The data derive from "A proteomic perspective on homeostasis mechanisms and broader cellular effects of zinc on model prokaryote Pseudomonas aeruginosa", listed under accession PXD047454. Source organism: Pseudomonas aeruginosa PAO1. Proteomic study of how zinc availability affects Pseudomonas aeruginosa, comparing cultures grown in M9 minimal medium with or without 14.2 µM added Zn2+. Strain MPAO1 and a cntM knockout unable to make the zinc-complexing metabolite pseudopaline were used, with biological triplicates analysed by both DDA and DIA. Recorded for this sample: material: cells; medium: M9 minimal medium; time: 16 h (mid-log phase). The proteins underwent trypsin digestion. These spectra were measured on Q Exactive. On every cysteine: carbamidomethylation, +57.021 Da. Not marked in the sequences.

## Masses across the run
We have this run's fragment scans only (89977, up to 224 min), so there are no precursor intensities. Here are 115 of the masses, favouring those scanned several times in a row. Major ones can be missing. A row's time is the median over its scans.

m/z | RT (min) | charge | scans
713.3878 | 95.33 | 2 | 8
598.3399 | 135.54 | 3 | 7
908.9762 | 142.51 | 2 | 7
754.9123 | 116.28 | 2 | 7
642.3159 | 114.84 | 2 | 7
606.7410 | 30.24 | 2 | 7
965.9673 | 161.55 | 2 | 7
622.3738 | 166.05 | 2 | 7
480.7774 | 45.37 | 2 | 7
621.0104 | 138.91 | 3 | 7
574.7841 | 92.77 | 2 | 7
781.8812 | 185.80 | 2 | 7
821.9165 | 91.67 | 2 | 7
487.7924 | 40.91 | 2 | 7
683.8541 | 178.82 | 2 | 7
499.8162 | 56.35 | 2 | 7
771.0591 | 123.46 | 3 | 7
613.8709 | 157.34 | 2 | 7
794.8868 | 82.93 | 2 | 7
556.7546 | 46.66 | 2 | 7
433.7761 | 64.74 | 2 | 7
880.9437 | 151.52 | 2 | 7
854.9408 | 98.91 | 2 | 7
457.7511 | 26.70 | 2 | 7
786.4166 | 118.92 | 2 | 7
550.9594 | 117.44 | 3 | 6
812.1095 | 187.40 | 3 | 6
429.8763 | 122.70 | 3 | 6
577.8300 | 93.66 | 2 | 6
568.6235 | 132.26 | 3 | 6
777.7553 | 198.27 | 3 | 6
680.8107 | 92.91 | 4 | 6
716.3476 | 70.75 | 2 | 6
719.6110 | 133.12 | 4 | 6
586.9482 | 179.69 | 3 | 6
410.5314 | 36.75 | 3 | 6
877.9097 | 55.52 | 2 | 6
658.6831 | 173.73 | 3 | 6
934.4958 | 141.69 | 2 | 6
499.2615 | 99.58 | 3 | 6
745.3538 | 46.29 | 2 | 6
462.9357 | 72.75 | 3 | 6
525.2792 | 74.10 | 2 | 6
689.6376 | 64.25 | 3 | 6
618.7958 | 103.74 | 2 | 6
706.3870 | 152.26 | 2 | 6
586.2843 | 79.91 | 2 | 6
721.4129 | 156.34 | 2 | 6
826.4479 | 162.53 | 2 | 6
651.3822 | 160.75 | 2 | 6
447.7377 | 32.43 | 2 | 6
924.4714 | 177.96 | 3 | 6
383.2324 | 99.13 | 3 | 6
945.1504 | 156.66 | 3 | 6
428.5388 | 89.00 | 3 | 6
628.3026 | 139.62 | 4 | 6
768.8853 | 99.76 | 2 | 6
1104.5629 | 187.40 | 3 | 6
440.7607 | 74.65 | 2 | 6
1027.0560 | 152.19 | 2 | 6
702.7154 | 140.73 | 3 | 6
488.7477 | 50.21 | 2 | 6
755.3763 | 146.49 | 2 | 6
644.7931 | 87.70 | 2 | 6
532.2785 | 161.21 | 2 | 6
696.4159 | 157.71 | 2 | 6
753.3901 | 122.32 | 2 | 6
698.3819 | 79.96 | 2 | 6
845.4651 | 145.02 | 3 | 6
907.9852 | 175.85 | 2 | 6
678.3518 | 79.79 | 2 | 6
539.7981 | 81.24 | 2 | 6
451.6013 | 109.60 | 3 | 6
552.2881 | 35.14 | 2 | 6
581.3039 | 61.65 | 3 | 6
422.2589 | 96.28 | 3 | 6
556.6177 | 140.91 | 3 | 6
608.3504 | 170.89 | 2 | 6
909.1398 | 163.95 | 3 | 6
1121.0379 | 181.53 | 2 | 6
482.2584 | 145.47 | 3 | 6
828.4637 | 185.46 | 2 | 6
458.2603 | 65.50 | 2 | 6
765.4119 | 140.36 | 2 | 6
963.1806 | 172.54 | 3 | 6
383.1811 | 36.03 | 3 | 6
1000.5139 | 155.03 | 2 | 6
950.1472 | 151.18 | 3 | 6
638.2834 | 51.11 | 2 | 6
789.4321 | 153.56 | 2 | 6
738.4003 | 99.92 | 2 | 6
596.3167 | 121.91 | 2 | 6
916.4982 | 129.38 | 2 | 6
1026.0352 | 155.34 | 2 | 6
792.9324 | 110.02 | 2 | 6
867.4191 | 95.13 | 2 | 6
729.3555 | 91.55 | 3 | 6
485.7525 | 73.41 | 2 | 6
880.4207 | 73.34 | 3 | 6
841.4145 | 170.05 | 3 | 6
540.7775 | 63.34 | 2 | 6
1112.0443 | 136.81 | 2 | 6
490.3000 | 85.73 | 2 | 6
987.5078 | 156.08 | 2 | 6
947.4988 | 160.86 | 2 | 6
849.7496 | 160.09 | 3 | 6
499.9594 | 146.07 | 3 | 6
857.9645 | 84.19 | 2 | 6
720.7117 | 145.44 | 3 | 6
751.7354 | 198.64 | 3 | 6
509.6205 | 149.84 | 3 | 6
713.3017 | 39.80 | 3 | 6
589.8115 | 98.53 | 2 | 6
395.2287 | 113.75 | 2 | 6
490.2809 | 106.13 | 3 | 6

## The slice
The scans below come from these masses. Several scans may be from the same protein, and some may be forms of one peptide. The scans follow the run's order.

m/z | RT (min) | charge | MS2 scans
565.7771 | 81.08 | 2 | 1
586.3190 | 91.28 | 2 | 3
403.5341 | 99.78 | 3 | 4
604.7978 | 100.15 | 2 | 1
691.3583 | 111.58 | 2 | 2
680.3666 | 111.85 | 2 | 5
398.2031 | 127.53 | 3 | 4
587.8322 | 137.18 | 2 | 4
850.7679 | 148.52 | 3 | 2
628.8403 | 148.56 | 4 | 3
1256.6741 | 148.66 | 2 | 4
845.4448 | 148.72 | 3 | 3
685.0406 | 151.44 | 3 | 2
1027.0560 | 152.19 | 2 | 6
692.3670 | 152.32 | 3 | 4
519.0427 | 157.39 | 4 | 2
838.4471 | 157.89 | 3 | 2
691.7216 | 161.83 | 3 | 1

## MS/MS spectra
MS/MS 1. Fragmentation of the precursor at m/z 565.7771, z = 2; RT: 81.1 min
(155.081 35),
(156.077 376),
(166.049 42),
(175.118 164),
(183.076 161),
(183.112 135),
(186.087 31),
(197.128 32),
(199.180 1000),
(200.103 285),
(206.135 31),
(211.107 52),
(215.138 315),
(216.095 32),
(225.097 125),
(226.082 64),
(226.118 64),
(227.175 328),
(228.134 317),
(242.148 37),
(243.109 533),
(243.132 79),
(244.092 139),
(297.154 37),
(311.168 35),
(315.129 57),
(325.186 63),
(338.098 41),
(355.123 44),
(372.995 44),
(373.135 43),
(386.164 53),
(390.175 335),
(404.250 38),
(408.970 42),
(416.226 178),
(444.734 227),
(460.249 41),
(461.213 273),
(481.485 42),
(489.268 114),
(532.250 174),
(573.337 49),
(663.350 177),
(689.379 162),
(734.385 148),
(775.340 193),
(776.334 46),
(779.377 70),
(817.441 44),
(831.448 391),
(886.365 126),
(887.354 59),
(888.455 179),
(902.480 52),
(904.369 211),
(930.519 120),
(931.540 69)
Peak annotations:
  156.077 y(1) +H
  243.109 y(2) +S
  390.175 y(3) +F
  461.213 y(4) +A
  532.250 y(5) +A
  775.340 y(7) +NE
  904.369 y(8) +E
  227.175 b(2) +LL
  888.455 b(8)
  225.097 y(2)-H2O
  886.365 y(8)-H2O
  887.354 y(8)-NH3
  199.180 a(2)
  215.138 int LE-CO
  226.082 int EN-H2O
  243.132 int LE
  244.092 int EN
  315.129 int NEA
  355.123 int ENE-H2O
  373.135 int ENE
  386.164 int NEAA
Possible identities:
1. LLENEAAFSH 99%

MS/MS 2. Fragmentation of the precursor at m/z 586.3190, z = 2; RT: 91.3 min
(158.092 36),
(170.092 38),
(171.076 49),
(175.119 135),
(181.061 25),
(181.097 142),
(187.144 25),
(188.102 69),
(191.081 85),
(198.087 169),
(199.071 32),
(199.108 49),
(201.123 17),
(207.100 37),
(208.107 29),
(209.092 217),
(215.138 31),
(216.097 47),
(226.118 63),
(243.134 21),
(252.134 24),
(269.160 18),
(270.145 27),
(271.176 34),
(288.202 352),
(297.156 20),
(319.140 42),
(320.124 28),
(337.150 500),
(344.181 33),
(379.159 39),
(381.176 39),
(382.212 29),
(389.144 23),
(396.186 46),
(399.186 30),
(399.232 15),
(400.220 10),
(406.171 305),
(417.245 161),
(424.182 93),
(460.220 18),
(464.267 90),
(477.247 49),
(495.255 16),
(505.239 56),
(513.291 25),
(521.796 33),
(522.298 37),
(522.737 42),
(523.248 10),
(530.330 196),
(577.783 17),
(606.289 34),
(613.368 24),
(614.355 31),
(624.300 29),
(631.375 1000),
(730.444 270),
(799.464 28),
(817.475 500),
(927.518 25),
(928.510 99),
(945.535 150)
Peak annotations:
  175.119 y(1) +R
  288.202 y(2) +L
  417.245 y(3) +E
  530.330 y(4) +L
  631.375 y(5) +T
  730.444 y(6) +V
  817.475 y(7) +S
  945.535 y(8) +Q
  521.796 y(9)++ +P
  158.092 y(1)-NH3
  271.176 y(2)-NH3
  399.232 y(3)-H2O
  400.220 y(3)-NH3
  613.368 y(5)-H2O
  614.355 y(5)-NH3
  799.464 y(7)-H2O
  927.518 y(8)-H2O
  928.510 y(8)-NH3
  464.267 y(8)-H2O++
  209.092 b(2)-H2O
  337.150 b(3)-H2O
  424.182 b(4)-H2O
  523.248 b(5)-H2O
  624.300 b(6)-H2O
  199.108 a(2)
  187.144 int TL-CO
  188.102 int QS-CO
  198.087 int QS-H2O
  201.123 int VT
  215.138 int TL
  216.097 int QS
  226.118 int PQ
  243.134 int LE
  344.181 int TLE
  522.298 y(9)++ M+1
Possible identities:
1. EPQSVTLELR 99%

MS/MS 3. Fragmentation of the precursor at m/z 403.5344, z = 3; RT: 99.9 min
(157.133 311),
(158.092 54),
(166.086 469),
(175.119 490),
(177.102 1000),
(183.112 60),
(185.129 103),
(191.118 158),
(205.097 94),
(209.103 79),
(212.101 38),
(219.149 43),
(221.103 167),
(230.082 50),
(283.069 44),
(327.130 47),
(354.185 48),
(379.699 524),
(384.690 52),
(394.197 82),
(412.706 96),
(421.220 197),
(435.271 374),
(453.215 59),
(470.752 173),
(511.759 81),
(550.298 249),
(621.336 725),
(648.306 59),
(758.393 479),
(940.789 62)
Peak annotations:
  175.119 y(1) +R
  435.271 y(3) +FL
  550.298 y(4) +D
  621.336 y(5) +A
  758.393 y(6) +H
  379.699 y(6)++
  453.215 y(7)++ +M[Oxidation]
  205.097 b(2) +GF
  158.092 y(1)-NH3
  421.220 y(7)-CH4SO++
  177.102 a(2)
  209.103 int HA
Possible identities:
1. GFVM[Oxidation]HADFLR 99%

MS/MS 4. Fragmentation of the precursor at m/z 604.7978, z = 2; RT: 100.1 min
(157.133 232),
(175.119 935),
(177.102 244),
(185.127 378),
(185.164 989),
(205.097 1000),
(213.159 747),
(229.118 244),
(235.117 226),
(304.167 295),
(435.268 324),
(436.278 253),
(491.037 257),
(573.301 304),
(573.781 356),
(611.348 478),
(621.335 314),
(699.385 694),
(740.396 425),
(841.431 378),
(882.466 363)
The same neutral mass as scan 3, at another charge and at about the same time. Shared peaks include scan 3's b(2), y(1), y(3) and y(5).
Peak annotations:
  175.119 y(1) +R
  435.268 y(3) +FL
  621.335 y(5) +AD
  205.097 b(2) +GF
  304.167 b(3) +V
  841.431 y(7)-CH4SO
  177.102 a(2)
Possible identities:
1. GFVM[Oxidation]HADFLR 99%

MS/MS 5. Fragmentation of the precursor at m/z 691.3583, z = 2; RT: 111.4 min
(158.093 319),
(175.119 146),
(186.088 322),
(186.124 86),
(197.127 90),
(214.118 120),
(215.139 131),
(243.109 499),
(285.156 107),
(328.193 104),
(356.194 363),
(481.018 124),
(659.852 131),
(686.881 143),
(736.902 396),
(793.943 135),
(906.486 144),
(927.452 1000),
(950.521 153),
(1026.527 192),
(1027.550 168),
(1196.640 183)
Peak annotations:
  927.452 y(9)
  1026.527 y(10) +V
  1196.640 y(12) +GL
  186.088 b(2) +NA
  243.109 b(3) +G
  356.194 b(4) +L
  158.093 a(2)
  197.127 int VP
Possible identities:
1. NAGLVPAVVYGGDK with a sodium ion in place of a proton (+21.982 Da); the site is not settled 40%

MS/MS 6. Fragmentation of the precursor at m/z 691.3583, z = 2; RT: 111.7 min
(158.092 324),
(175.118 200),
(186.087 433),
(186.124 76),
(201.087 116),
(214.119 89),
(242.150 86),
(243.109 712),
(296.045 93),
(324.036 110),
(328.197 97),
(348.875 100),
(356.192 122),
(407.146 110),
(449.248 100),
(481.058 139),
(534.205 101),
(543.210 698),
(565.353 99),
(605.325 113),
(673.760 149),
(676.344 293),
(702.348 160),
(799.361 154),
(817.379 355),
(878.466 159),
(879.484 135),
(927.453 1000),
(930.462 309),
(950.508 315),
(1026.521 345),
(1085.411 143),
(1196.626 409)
Peak annotations:
  927.453 y(9)
  1026.521 y(10) +V
  1196.626 y(12) +GL
  186.087 b(2) +NA
  243.109 b(3) +G
  356.192 b(4) +L
  158.092 a(2)
  328.197 a(4)
  242.150 int AGL
Possible identities:
1. NAGLVPAVVYGGDK plus a sodium ion in place of a proton (+21.982 Da), site not determined 40%

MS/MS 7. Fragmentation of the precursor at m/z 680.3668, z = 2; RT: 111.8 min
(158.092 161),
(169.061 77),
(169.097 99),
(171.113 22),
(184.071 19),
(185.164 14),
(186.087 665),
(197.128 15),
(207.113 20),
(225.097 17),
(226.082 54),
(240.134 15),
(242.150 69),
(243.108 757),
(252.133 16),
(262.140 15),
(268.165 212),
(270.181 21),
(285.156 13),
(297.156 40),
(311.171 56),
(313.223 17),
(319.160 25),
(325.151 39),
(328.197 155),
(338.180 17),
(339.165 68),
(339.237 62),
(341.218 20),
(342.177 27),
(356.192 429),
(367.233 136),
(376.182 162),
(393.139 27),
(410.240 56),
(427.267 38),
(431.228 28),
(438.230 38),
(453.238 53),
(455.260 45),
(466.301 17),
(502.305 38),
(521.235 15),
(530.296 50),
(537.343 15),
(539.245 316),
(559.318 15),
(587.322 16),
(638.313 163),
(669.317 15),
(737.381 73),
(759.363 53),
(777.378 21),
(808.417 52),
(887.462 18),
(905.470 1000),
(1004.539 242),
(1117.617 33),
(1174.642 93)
Peak annotations:
  262.140 y(2) +DK
  319.160 y(3) +G
  376.182 y(4) +G
  539.245 y(5) +Y
  638.313 y(6) +V
  737.381 y(7) +V
  808.417 y(8) +A
  905.470 y(9) +P
  453.238 y(9)++
  1004.539 y(10) +V
  1117.617 y(11) +L
  559.318 y(11)++
  1174.642 y(12) +G
  186.087 b(2) +NA
  243.108 b(3) +G
  356.192 b(4) +L
  455.260 b(5) +V
  521.235 y(5)-H2O
  887.462 y(9)-H2O
  169.061 b(2)-NH3
  225.097 b(3)-H2O
  226.082 b(3)-NH3
  338.180 b(4)-H2O
  339.165 b(4)-NH3
  438.230 b(5)-NH3
  158.092 a(2)
  328.197 a(4)
  427.267 a(5)
  169.097 int PA
  171.113 int GL
  197.128 int VP
  242.150 int AGL
  268.165 int VPA
  270.181 int GLV
  341.218 int AGLV
  367.233 int GLVP
  393.139 int YGGD
  530.296 int PAVVY
  587.322 int PAVVYG
Possible identities:
1. NAGLVPAVVYGGDK 99%

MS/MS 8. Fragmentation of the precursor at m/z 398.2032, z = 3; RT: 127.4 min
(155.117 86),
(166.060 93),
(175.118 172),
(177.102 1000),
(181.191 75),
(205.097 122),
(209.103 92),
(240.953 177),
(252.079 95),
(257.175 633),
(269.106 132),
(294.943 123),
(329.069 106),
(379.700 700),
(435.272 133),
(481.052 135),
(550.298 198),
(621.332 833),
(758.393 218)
Compared with scan 4, this peptide measures about 15.99 Da lighter. Recurring here: scan 4's b(2), y(1), y(3) and y(5).
Peak annotations:
  175.118 y(1) +R
  435.272 y(3) +FL
  550.298 y(4) +D
  621.332 y(5) +A
  758.393 y(6) +H
  379.700 y(6)++
  205.097 b(2) +GF
  177.102 a(2)
  209.103 int HA
  269.106 int MH
Possible identities:
1. GFVMHADFLR 99%

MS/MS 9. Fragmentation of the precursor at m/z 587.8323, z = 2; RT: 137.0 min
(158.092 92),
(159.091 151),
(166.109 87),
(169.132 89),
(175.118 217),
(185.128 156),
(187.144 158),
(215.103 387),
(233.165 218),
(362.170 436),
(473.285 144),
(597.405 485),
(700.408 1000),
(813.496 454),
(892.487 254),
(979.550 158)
Peak annotations:
  175.118 y(1) +R
  473.285 y(4) +AQV
  700.408 y(6) +LN
  813.496 y(7) +I
  215.103 b(2) +VD
  362.170 b(3) +F
  158.092 y(1)-NH3
Possible identities:
1. VDFILNAQVR 99%

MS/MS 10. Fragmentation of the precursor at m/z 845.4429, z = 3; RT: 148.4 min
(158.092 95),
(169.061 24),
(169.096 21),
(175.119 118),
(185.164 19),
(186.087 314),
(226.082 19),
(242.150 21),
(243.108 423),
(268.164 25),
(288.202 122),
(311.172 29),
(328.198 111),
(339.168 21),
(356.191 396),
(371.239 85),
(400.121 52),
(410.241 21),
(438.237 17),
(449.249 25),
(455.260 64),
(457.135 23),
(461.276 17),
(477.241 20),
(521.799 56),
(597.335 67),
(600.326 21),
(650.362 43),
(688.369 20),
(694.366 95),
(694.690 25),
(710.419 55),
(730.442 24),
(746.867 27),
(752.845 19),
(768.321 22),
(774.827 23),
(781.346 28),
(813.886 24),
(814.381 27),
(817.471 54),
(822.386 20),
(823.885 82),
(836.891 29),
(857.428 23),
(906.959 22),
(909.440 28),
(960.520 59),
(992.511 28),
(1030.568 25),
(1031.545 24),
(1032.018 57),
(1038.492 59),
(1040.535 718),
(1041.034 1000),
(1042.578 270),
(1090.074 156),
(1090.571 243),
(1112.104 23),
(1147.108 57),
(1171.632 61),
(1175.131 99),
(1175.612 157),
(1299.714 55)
Against scan 7, the neutral mass is about 1174.59 Da heavier. The peaks in common include that scan's b(2), b(3), b(4) and b(5). Moved by the same mass, divided by the ion's charge: scan 7's y(9)++ to 1040.535 (y(19)++ here).
Peak annotations:
  175.119 y(1) +R
  288.202 y(2) +L
  730.442 y(6)
  817.471 y(7) +S
  1042.578 y(9) +PQ
  521.799 y(9)++
  1171.632 y(10) +E
  1299.714 y(11) +K
  650.362 y(11)++
  857.428 y(15)++
  906.959 y(16)++ +V
  1040.535 y(19)++ +PAV
  1090.074 y(20)++ +V
  1175.131 y(22)++ +GL
  186.087 b(2) +NA
  243.108 b(3) +G
  356.191 b(4) +L
  455.260 b(5) +V
  746.867 b(15)++
  1031.545 y(19)-H2O++
  1032.018 y(19)-NH3++
  169.061 b(2)-NH3
  226.082 b(3)-NH3
  339.168 b(4)-NH3
  438.237 b(5)-NH3
  158.092 a(2)
  328.198 a(4)
  169.096 int PA
  242.150 int AGL
  268.164 int VPA
  1041.034 y(19)++ M+1
  1090.571 y(20)++ M+1
Possible identities:
1. NAGLVPAVVYGGDKEPQSVTLELR with a sodium ion in place of a proton (+21.982 Da) (unlocalised) 90%

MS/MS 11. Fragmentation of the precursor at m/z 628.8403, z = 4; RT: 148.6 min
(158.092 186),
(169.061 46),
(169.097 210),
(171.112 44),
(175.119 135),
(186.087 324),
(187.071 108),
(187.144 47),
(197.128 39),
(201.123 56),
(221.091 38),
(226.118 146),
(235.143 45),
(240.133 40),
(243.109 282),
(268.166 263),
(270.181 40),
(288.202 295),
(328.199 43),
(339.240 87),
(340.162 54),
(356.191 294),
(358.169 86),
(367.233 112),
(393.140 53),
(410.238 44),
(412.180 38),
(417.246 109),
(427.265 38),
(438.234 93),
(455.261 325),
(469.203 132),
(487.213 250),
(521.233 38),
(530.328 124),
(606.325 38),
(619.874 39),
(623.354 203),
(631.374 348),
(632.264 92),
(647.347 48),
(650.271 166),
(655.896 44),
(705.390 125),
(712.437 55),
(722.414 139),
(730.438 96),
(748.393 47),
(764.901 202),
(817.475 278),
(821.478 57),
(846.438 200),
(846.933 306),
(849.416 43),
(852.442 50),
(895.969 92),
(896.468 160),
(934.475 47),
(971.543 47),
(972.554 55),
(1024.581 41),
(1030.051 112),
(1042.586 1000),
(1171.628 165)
Compared with scan 10, this peptide measures about 21.97 Da lighter. Shared peaks include that scan's b(4), b(5), y(1), y(2), y(6), y(7), y(9) and y(10). Shifted by that mass, divided by the ion's charge: that scan's y(15)++ to 846.438, y(16)++ to 895.969.
Peak annotations:
  175.119 y(1) +R
  288.202 y(2) +L
  417.246 y(3) +E
  530.328 y(4) +L
  631.374 y(5) +T
  730.438 y(6) +V
  817.475 y(7) +S
  1042.586 y(9) +PQ
  1171.628 y(10) +E
  764.901 y(14)++
  846.438 y(15)++ +Y
  895.969 y(16)++ +V
  186.087 b(2) +NA
  243.109 b(3) +G
  356.191 b(4) +L
  455.261 b(5) +V
  623.354 b(7) +PA
  722.414 b(8) +V
  821.478 b(9) +V
  712.437 y(6)-H2O
  1024.581 y(9)-H2O
  169.061 b(2)-NH3
  438.234 b(5)-NH3
  606.325 b(7)-NH3
  705.390 b(8)-NH3
  158.092 a(2)
  328.199 a(4)
  427.265 a(5)
  169.097 int PA
  171.112 int GL
  197.128 int VP
  201.123 int VT
  221.091 int YG
  226.118 int PQ
  268.166 int VPA
  270.181 int GLV
  358.169 int GGDK
  367.233 int GLVP
  393.140 int YGGD
  846.933 y(15)++ M+1
  896.468 y(16)++ M+1
Possible identities:
1. NAGLVPAVVYGGDKEPQSVTLELR 99%

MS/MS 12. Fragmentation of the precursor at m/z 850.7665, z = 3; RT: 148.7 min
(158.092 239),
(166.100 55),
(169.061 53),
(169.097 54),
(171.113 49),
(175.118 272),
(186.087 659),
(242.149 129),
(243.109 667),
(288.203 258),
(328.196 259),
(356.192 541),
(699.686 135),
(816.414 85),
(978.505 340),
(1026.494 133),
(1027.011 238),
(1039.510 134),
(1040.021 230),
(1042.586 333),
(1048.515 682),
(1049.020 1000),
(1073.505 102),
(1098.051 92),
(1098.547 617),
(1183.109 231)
Peak annotations:
  175.118 y(1) +R
  288.203 y(2) +L
  1042.586 y(9)
  1048.515 y(19)++
  1098.051 y(20)++ +V
  1183.109 y(22)++ +GL
  186.087 b(2) +NA
  243.109 b(3) +G
  356.192 b(4) +L
  1039.510 y(19)-H2O++
  169.061 b(2)-NH3
  158.092 a(2)
  328.196 a(4)
  169.097 int PA
  171.113 int GL
  242.149 int AGL
  1040.021 y(19)-H2O++ M+1
  1049.020 y(19)++ M+1
Possible identities:
1. NAGLVPAVVYGGDKEPQSVTLELR plus a calcium ion in place of two protons (+37.947 Da), site not determined 40%

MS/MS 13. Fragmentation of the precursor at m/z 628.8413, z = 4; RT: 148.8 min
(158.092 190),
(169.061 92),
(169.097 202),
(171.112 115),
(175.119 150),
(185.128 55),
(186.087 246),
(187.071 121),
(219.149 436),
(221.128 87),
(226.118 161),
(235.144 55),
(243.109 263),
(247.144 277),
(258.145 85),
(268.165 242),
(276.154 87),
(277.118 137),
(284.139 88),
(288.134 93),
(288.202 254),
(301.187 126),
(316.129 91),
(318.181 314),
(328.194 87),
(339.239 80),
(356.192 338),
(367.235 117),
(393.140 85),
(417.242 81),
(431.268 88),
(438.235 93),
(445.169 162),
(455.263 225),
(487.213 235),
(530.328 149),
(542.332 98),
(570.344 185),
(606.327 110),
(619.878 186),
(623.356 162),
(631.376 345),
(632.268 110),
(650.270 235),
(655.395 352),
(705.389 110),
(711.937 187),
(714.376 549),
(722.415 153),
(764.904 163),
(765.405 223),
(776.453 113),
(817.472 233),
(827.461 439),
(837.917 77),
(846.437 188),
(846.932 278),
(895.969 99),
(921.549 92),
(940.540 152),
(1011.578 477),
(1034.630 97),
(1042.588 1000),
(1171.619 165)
Same precursor as scan 11 and at about the same time. Recurring here: that scan's y(4), y(5), y(7), y(9), y(10), y(14)++, y(15)++ and y(16)++.
Peak annotations:
  175.119 y(1) +R
  288.202 y(2) +L
  417.242 y(3) +E
  530.328 y(4) +L
  631.376 y(5) +T
  817.472 y(7) +SV
  1042.588 y(9) +PQ
  1171.619 y(10) +E
  764.904 y(14)++
  846.437 y(15)++ +Y
  895.969 y(16)++ +V
  186.087 b(2) +NA
  243.109 b(3) +G
  356.192 b(4) +L
  455.263 b(5) +V
  623.356 b(7) +PA
  722.415 b(8) +V
  837.917 y(15)-NH3++
  169.061 b(2)-NH3
  438.235 b(5)-NH3
  606.327 b(7)-NH3
  705.389 b(8)-NH3
  158.092 a(2)
  268.165 int VPA
  367.235 int GLVP
  393.140 int YGGD
  765.405 y(14)++ M+1
  846.932 y(15)++ M+1
Possible identities:
1. NAGLVPAVVYGGDKEPQSVTLELR 99%
Probably mixed in: FVALLGDLQGPK/2 at m/z 629.36, with b(2) 247.144, y(3) 301.187, b(3) 318.181, b(4) 431.268, y(5) 542.332, y(7) 714.376, y(8) 827.461, y(9) 940.540, y(10) 1011.578

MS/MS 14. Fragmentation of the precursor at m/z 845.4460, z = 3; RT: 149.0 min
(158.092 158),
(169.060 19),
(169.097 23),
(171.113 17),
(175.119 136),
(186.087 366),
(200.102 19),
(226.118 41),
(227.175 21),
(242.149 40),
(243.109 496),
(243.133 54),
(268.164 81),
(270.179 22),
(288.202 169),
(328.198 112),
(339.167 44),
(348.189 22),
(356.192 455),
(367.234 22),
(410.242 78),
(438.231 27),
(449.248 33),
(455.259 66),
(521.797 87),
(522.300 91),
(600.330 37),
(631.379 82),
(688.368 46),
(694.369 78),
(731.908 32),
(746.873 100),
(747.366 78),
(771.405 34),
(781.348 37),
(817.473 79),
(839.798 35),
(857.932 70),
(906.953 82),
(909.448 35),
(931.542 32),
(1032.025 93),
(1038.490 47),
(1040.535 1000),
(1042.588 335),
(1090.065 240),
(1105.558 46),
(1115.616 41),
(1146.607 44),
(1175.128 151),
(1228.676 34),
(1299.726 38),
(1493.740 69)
The same precursor as scan 10. Recurring here: that scan's y(7), y(9), y(9)++, y(11), y(16)++, y(19)++, y(20)++ and y(22)++.
Peak annotations:
  175.119 y(1) +R
  288.202 y(2) +L
  631.379 y(5) +TLE
  817.473 y(7) +SV
  1042.588 y(9) +PQ
  521.797 y(9)++
  1299.726 y(11) +KE
  1493.740 y(13) +GD[Cation:Na]
  906.953 y(16)++ +VYG
  1040.535 y(19)++ +PAV
  1090.065 y(20)++ +V
  1146.607 y(21)++ +L
  1175.128 y(22)++ +G
  186.087 b(2) +NA
  243.109 b(3) +G
  356.192 b(4) +L
  455.259 b(5) +V
  746.873 b(15)++
  1032.025 y(19)-NH3++
  169.060 b(2)-NH3
  339.167 b(4)-NH3
  438.231 b(5)-NH3
  158.092 a(2)
  328.198 a(4)
  169.097 int PA
  171.113 int GL
  226.118 int PQ
  242.149 int AGL
  243.133 int LE
  268.164 int VPA
  270.179 int GLV
  367.234 int GLVP
  522.300 y(9)++ M+1
Possible identities:
1. NAGLVPAVVYGGDKEPQSVTLELR + a sodium ion in place of a proton (+21.982 Da) (site open) 90%

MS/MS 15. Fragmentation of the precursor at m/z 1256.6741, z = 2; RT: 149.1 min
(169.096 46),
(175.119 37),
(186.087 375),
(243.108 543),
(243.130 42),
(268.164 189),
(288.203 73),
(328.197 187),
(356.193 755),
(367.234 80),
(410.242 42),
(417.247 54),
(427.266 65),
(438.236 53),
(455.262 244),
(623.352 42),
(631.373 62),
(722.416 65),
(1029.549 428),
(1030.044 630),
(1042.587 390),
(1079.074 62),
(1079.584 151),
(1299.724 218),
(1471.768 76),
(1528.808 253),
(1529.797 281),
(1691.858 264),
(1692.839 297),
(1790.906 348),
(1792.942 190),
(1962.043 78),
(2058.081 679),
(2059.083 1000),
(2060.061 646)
Same neutral mass as scan 11, at another charge. Shared peaks include that scan's b(5), b(7), b(8), y(1), y(2), y(3), y(5) and y(9).
Peak annotations:
  175.119 y(1) +R
  288.203 y(2) +L
  417.247 y(3) +E
  631.373 y(5) +TL
  1042.587 y(9)
  1299.724 y(11) +KE
  1471.768 y(13) +GD
  1528.808 y(14) +G
  1691.858 y(15) +Y
  1790.906 y(16) +V
  2058.081 y(19) +PAV
  1029.549 y(19)++
  1079.074 y(20)++ +V
  186.087 b(2) +NA
  243.108 b(3) +G
  356.193 b(4) +L
  455.262 b(5) +V
  623.352 b(7) +PA
  722.416 b(8) +V
  438.236 b(5)-NH3
  328.197 a(4)
  427.266 a(5)
  169.096 int PA
  268.164 int VPA
  367.234 int GLVP
  1030.044 y(19)++ M+1
  1079.584 y(20)++ M+1
  2059.083 y(19) M+1
Possible identities:
1. NAGLVPAVVYGGDKEPQSVTLELR 99%

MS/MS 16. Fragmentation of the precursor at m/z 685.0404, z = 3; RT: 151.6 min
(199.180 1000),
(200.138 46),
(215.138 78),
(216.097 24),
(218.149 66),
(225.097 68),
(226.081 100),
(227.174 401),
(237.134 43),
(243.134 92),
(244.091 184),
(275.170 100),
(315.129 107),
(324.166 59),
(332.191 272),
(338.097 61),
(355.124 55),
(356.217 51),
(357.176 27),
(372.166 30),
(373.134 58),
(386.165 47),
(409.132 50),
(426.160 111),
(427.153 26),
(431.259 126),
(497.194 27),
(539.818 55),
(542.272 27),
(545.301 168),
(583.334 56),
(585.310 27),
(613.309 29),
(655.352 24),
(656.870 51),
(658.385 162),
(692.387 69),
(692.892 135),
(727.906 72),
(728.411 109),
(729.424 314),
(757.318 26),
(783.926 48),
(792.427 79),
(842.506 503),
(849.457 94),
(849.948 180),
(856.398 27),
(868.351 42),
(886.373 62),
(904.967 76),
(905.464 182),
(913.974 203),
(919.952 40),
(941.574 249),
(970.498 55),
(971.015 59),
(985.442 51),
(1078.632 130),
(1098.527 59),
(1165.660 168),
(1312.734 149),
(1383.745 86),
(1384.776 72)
Relative to scan 1, the neutral mass is about 922.56 Da heavier. Recurring here: scan 1's b(2). Shifted by that mass: that scan's y(1) to 1078.632 (y(11) here), y(2) to 1165.660 (y(12) here), y(3) to 1312.734 (y(13) here).
Peak annotations:
  218.149 y(2) +AK
  275.170 y(3) +G
  332.191 y(4) +G
  431.259 y(5) +V
  545.301 y(6) +N
  658.385 y(7) +L
  729.424 y(8) +A
  842.506 y(9) +I
  941.574 y(10) +V
  1078.632 y(11) +H
  539.818 y(11)++
  1165.660 y(12) +S
  583.334 y(12)++
  1312.734 y(13) +F
  656.870 y(13)++
  692.387 y(14)++ +A
  727.906 y(15)++ +A
  792.427 y(16)++ +E
  913.974 y(18)++ +EN
  227.174 b(2) +LL
  356.217 b(3) +E
  200.138 y(2)-H2O
  904.967 y(18)-H2O++
  905.464 y(18)-NH3++
  199.180 a(2)
  215.138 int LE-CO
  216.097 int EN-CO
  225.097 int SH
  226.081 int EN-H2O
  237.134 int HV
  243.134 int LE
  244.091 int EN
  315.129 int NEA
  324.166 int SHV
  355.124 int ENE-H2O
  357.176 int LEN
  372.166 int FSH
  373.134 int ENE
  386.165 int NEAA
  728.411 y(15)++ M+1
Possible identities:
1. LLENEAAFSHVIALNVGGAK 99%

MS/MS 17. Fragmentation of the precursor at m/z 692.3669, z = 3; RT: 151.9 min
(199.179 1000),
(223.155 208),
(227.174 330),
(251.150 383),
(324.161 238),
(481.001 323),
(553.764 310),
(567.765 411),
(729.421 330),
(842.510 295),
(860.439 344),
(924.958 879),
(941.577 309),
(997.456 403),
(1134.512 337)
Peak annotations:
  729.421 y(8)
  842.510 y(9) +I
  941.577 y(10) +V
  860.439 y(17)++
  924.958 y(18)++ +E
  227.174 b(2) +LL
  997.456 b(9)
  1134.512 b(10) +H
  567.765 b(10)++
  199.179 a(2)
Possible identities:
1. LLENEAAFSHVIALNVGGAK and a sodium ion in place of a proton (+21.982 Da), position not fixed by the fragments 40%

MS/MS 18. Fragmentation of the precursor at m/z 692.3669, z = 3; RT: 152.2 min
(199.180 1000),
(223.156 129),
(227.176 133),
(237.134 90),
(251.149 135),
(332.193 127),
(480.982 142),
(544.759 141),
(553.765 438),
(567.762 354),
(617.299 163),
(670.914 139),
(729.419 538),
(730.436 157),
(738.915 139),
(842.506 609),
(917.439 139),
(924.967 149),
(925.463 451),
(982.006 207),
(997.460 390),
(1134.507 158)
Peak annotations:
  332.193 y(4)
  729.419 y(8)
  842.506 y(9) +I
  924.967 y(18)++
  227.176 b(2) +LL
  997.460 b(9)
  1134.507 b(10) +H
  567.762 b(10)++
  617.299 b(11)++ +V
  199.180 a(2)
  237.134 int HV
Possible identities:
1. LLENEAAFSHVIALNVGGAK, carrying a sodium ion in place of a proton (+21.982 Da) at an undetermined site 40%

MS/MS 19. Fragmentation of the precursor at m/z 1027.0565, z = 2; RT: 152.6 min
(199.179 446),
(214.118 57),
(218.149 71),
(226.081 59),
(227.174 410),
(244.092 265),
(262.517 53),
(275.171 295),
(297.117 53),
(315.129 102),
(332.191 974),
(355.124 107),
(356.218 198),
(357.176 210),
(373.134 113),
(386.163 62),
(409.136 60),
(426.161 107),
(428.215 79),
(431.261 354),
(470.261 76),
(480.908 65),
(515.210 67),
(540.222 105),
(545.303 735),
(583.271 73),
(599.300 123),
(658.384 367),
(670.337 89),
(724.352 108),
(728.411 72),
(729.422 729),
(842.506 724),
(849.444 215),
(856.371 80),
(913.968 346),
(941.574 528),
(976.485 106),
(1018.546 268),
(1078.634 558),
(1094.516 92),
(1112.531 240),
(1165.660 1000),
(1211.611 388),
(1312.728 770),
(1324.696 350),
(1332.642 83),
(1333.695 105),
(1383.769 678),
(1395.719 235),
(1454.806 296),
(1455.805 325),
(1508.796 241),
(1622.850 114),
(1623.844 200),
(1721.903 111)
Same neutral mass as scan 16, at another charge. The peaks in common include that scan's y(7), y(8), y(9), y(10), y(11), y(12), y(13) and y(18)++.
Peak annotations:
  218.149 y(2) +AK
  275.171 y(3) +G
  332.191 y(4) +G
  431.261 y(5) +V
  545.303 y(6) +N
  658.384 y(7) +L
  729.422 y(8) +A
  842.506 y(9) +I
  941.574 y(10) +V
  1078.634 y(11) +H
  1165.660 y(12) +S
  1312.728 y(13) +F
  1383.769 y(14) +A
  1454.806 y(15) +A
  849.444 y(17)++ +NE
  913.968 y(18)++ +E
  227.174 b(2) +LL
  356.218 b(3) +E
  470.261 b(4) +N
  599.300 b(5) +E
  670.337 b(6) +A
  1112.531 b(10)
  1211.611 b(11) +V
  1324.696 b(12) +I
  1395.719 b(13) +A
  1508.796 b(14) +L
  1622.850 b(15) +N
  1721.903 b(16) +V
  724.352 b(7)-NH3
  1094.516 b(10)-H2O
  199.179 a(2)
  1018.546 precursor-NH3++
  214.118 int NV
  226.081 int EN-H2O
  244.092 int EN
  297.117 int NEA-H2O
  315.129 int NEA
  355.124 int ENE-H2O
  357.176 int LEN
  373.134 int ENE
  386.163 int NEAA
  1455.805 y(15) M+1
  1623.844 b(15) M+1
Possible identities:
1. LLENEAAFSHVIALNVGGAK 99%

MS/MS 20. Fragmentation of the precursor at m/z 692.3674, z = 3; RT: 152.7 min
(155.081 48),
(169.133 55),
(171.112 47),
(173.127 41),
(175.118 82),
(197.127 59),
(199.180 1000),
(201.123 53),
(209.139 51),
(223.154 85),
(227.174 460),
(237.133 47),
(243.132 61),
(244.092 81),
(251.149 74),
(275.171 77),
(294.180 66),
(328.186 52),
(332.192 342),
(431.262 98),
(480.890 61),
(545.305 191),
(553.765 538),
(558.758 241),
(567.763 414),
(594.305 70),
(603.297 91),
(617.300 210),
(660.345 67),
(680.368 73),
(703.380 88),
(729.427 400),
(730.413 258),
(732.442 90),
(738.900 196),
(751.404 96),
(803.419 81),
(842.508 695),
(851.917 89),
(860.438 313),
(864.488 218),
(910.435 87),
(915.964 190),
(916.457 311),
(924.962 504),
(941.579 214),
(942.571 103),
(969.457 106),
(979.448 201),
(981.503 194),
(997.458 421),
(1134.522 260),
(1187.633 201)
Peak annotations: nothing assigned
Possible identities: no peptide assigned

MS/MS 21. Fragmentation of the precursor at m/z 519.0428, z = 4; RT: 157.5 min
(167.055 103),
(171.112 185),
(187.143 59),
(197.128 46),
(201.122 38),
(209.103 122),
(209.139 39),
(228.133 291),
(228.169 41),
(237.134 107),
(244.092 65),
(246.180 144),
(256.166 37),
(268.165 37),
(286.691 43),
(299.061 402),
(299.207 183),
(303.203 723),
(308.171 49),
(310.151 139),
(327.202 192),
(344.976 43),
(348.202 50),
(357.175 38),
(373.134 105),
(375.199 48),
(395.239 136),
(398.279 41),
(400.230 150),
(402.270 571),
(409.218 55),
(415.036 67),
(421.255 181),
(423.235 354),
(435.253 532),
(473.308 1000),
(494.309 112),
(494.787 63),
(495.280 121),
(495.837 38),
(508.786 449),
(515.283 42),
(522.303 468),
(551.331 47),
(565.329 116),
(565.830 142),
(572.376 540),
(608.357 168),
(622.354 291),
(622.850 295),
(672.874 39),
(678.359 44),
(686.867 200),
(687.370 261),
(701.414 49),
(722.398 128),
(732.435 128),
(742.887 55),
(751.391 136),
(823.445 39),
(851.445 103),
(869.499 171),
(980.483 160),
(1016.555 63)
Peak annotations:
  246.180 y(2) +VK
  303.203 y(3) +G
  402.270 y(4) +V
  473.308 y(5) +A
  572.376 y(6) +V
  286.691 y(6)++
  701.414 y(7) +E
  423.235 b(4)
  522.303 b(5) +V
  732.435 b(7) +PL
  869.499 b(8) +H
  435.253 b(8)++
  1016.555 b(9) +F
  508.786 b(9)++
  565.329 b(10)++ +I
  622.354 b(11)++ +N
  686.867 b(12)++ +E
  751.391 b(13)++ +E
  228.169 y(2)-H2O
  197.128 b(2)-H2O
  268.165 b(3)-H2O
  678.359 b(12)-NH3++
  742.887 b(13)-NH3++
  187.143 a(2)
  395.239 a(4)
  494.309 a(5)
  171.112 int VA
  209.103 int AH
  209.139 int HV-CO
  228.133 int IN
  237.134 int HV
  244.092 int NE
  256.166 int VGV
  308.171 int AHV
  310.151 int TAH
  327.202 int VAVG
  348.202 int PLH
  357.175 int INE
  373.134 int NEE
  375.199 int FIN
  409.218 int TAHV
  608.357 int PLHFI
  722.398 int PLHFIN
  565.830 b(10)++ M+1
  622.850 b(11)++ M+1
  687.370 b(12)++ M+1
Possible identities:
1. LTAHVPLHFINEEVAVGVK 99%

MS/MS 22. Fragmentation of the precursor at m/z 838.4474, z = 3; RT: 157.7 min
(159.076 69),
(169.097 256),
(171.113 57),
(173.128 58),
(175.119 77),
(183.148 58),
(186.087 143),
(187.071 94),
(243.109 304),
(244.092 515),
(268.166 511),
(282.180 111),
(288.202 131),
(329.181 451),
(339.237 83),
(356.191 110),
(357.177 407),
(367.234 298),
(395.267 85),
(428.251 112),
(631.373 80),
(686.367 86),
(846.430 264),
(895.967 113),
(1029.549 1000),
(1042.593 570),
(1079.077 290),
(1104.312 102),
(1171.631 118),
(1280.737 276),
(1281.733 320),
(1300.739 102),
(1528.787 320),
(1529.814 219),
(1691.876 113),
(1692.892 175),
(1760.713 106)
Against scan 13, this peptide measures about 0.98 Da heavier. The peaks in common include scan 13's y(1), y(2), y(5), y(9), y(10), y(15)++ and y(16)++. Shifted by that mass: scan 13's b(2) to 187.071, b(3) to 244.092, b(4) to 357.177.
Peak annotations:
  175.119 y(1) +R
  288.202 y(2) +L
  631.373 y(5) +TLE
  1042.593 y(9)
  1171.631 y(10) +E
  1528.787 y(14)
  1691.876 y(15) +Y
  846.430 y(15)++
  895.967 y(16)++ +V
  1029.549 y(19)++ +PAV
  1079.077 y(20)++ +V
  187.071 b(2) +N[Deamidated]A
  244.092 b(3) +G
  357.177 b(4) +L
  1281.733 y(11)-H2O
  159.076 a(2)
  329.181 a(4)
  169.097 int PA
  171.113 int GL
  268.166 int VPA
  367.234 int GLVP
  1692.892 y(15) M+1
Possible identities:
1. N[Deamidated]AGLVPAVVYGGDKEPQSVTLELR 75%
2. NAGLVPAVVYGGDKEPQSVTLELR at M+1 5%

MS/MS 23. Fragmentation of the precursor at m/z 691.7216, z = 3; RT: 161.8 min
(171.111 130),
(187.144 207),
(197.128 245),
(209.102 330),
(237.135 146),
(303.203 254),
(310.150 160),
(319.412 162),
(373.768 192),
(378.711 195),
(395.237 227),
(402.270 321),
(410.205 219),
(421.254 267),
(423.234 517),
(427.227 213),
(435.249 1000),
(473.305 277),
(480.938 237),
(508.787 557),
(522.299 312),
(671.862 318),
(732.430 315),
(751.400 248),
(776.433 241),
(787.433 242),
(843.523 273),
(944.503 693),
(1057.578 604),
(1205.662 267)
The same neutral mass as scan 21, at another charge, but 4 min later. Shared peaks include that scan's b(5), b(7), b(8)++, b(9)++, b(13)++, y(3), y(4) and y(5).
Peak annotations:
  303.203 y(3) +GVK
  402.270 y(4) +V
  473.305 y(5) +A
  944.503 y(9)
  1057.578 y(10) +I
  776.433 y(14)++
  423.234 b(4)
  522.299 b(5) +V
  732.430 b(7) +PL
  435.249 b(8)++ +H
  508.787 b(9)++ +F
  751.400 b(13)++
  197.128 b(2)-H2O
  187.144 a(2)
  395.237 a(4)
  171.111 int VA
  209.102 int AH
  237.135 int HV
  310.150 int TAH
Possible identities:
1. LTAHVPLHFINEEVAVGVK 99%

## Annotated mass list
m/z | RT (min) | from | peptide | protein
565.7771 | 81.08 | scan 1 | LLENEAAFSH | rplY
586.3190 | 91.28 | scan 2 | EPQSVTLELR | rplY
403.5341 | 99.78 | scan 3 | GFVM[Oxidation]HADFLR | rplY
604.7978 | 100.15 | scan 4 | GFVM[Oxidation]HADFLR | rplY
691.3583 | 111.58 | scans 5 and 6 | NAGLVPAVVYGGDK with a sodium ion in place of a proton (+21.982 Da) (unlocalised) (only a guess) | rplY, if the peptide is right
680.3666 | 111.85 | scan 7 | NAGLVPAVVYGGDK | rplY
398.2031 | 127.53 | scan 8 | GFVMHADFLR | rplY
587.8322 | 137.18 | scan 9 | VDFILNAQVR | rplY
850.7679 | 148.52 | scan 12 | NAGLVPAVVYGGDKEPQSVTLELR, carrying a calcium ion in place of two protons (+37.947 Da) at an undetermined site (only a guess) | rplY, if the peptide is right
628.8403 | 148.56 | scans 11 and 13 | NAGLVPAVVYGGDKEPQSVTLELR | rplY
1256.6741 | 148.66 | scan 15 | NAGLVPAVVYGGDKEPQSVTLELR | rplY
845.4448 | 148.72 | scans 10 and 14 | NAGLVPAVVYGGDKEPQSVTLELR + a sodium ion in place of a proton (+21.982 Da) (site open) | rplY
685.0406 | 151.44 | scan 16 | LLENEAAFSHVIALNVGGAK | rplY
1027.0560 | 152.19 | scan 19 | LLENEAAFSHVIALNVGGAK | rplY
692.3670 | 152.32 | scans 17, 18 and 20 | LLENEAAFSHVIALNVGGAK with a sodium ion in place of a proton (+21.982 Da); the site is not settled (only a guess) | rplY, if the peptide is right
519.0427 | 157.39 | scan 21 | LTAHVPLHFINEEVAVGVK | rplY
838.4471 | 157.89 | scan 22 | N[Deamidated]AGLVPAVVYGGDKEPQSVTLELR (uncertain) | rplY
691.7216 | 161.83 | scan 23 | LTAHVPLHFINEEVAVGVK | rplY

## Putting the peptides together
- Scans 1, 2, 3, 4, 7, 8, 9, 10, 11, 13, 14, 15, 16, 19, 21, 22 and 23: 8 peptides of Large ribosomal subunit protein bL25 (rplY, Q9HVC4). These scans cover residues 2-11, 25-48, 53-72, 87-96 and 103-121 of its 204 residues. Scans 5, 6, 12, 17 and 18 may belong here too.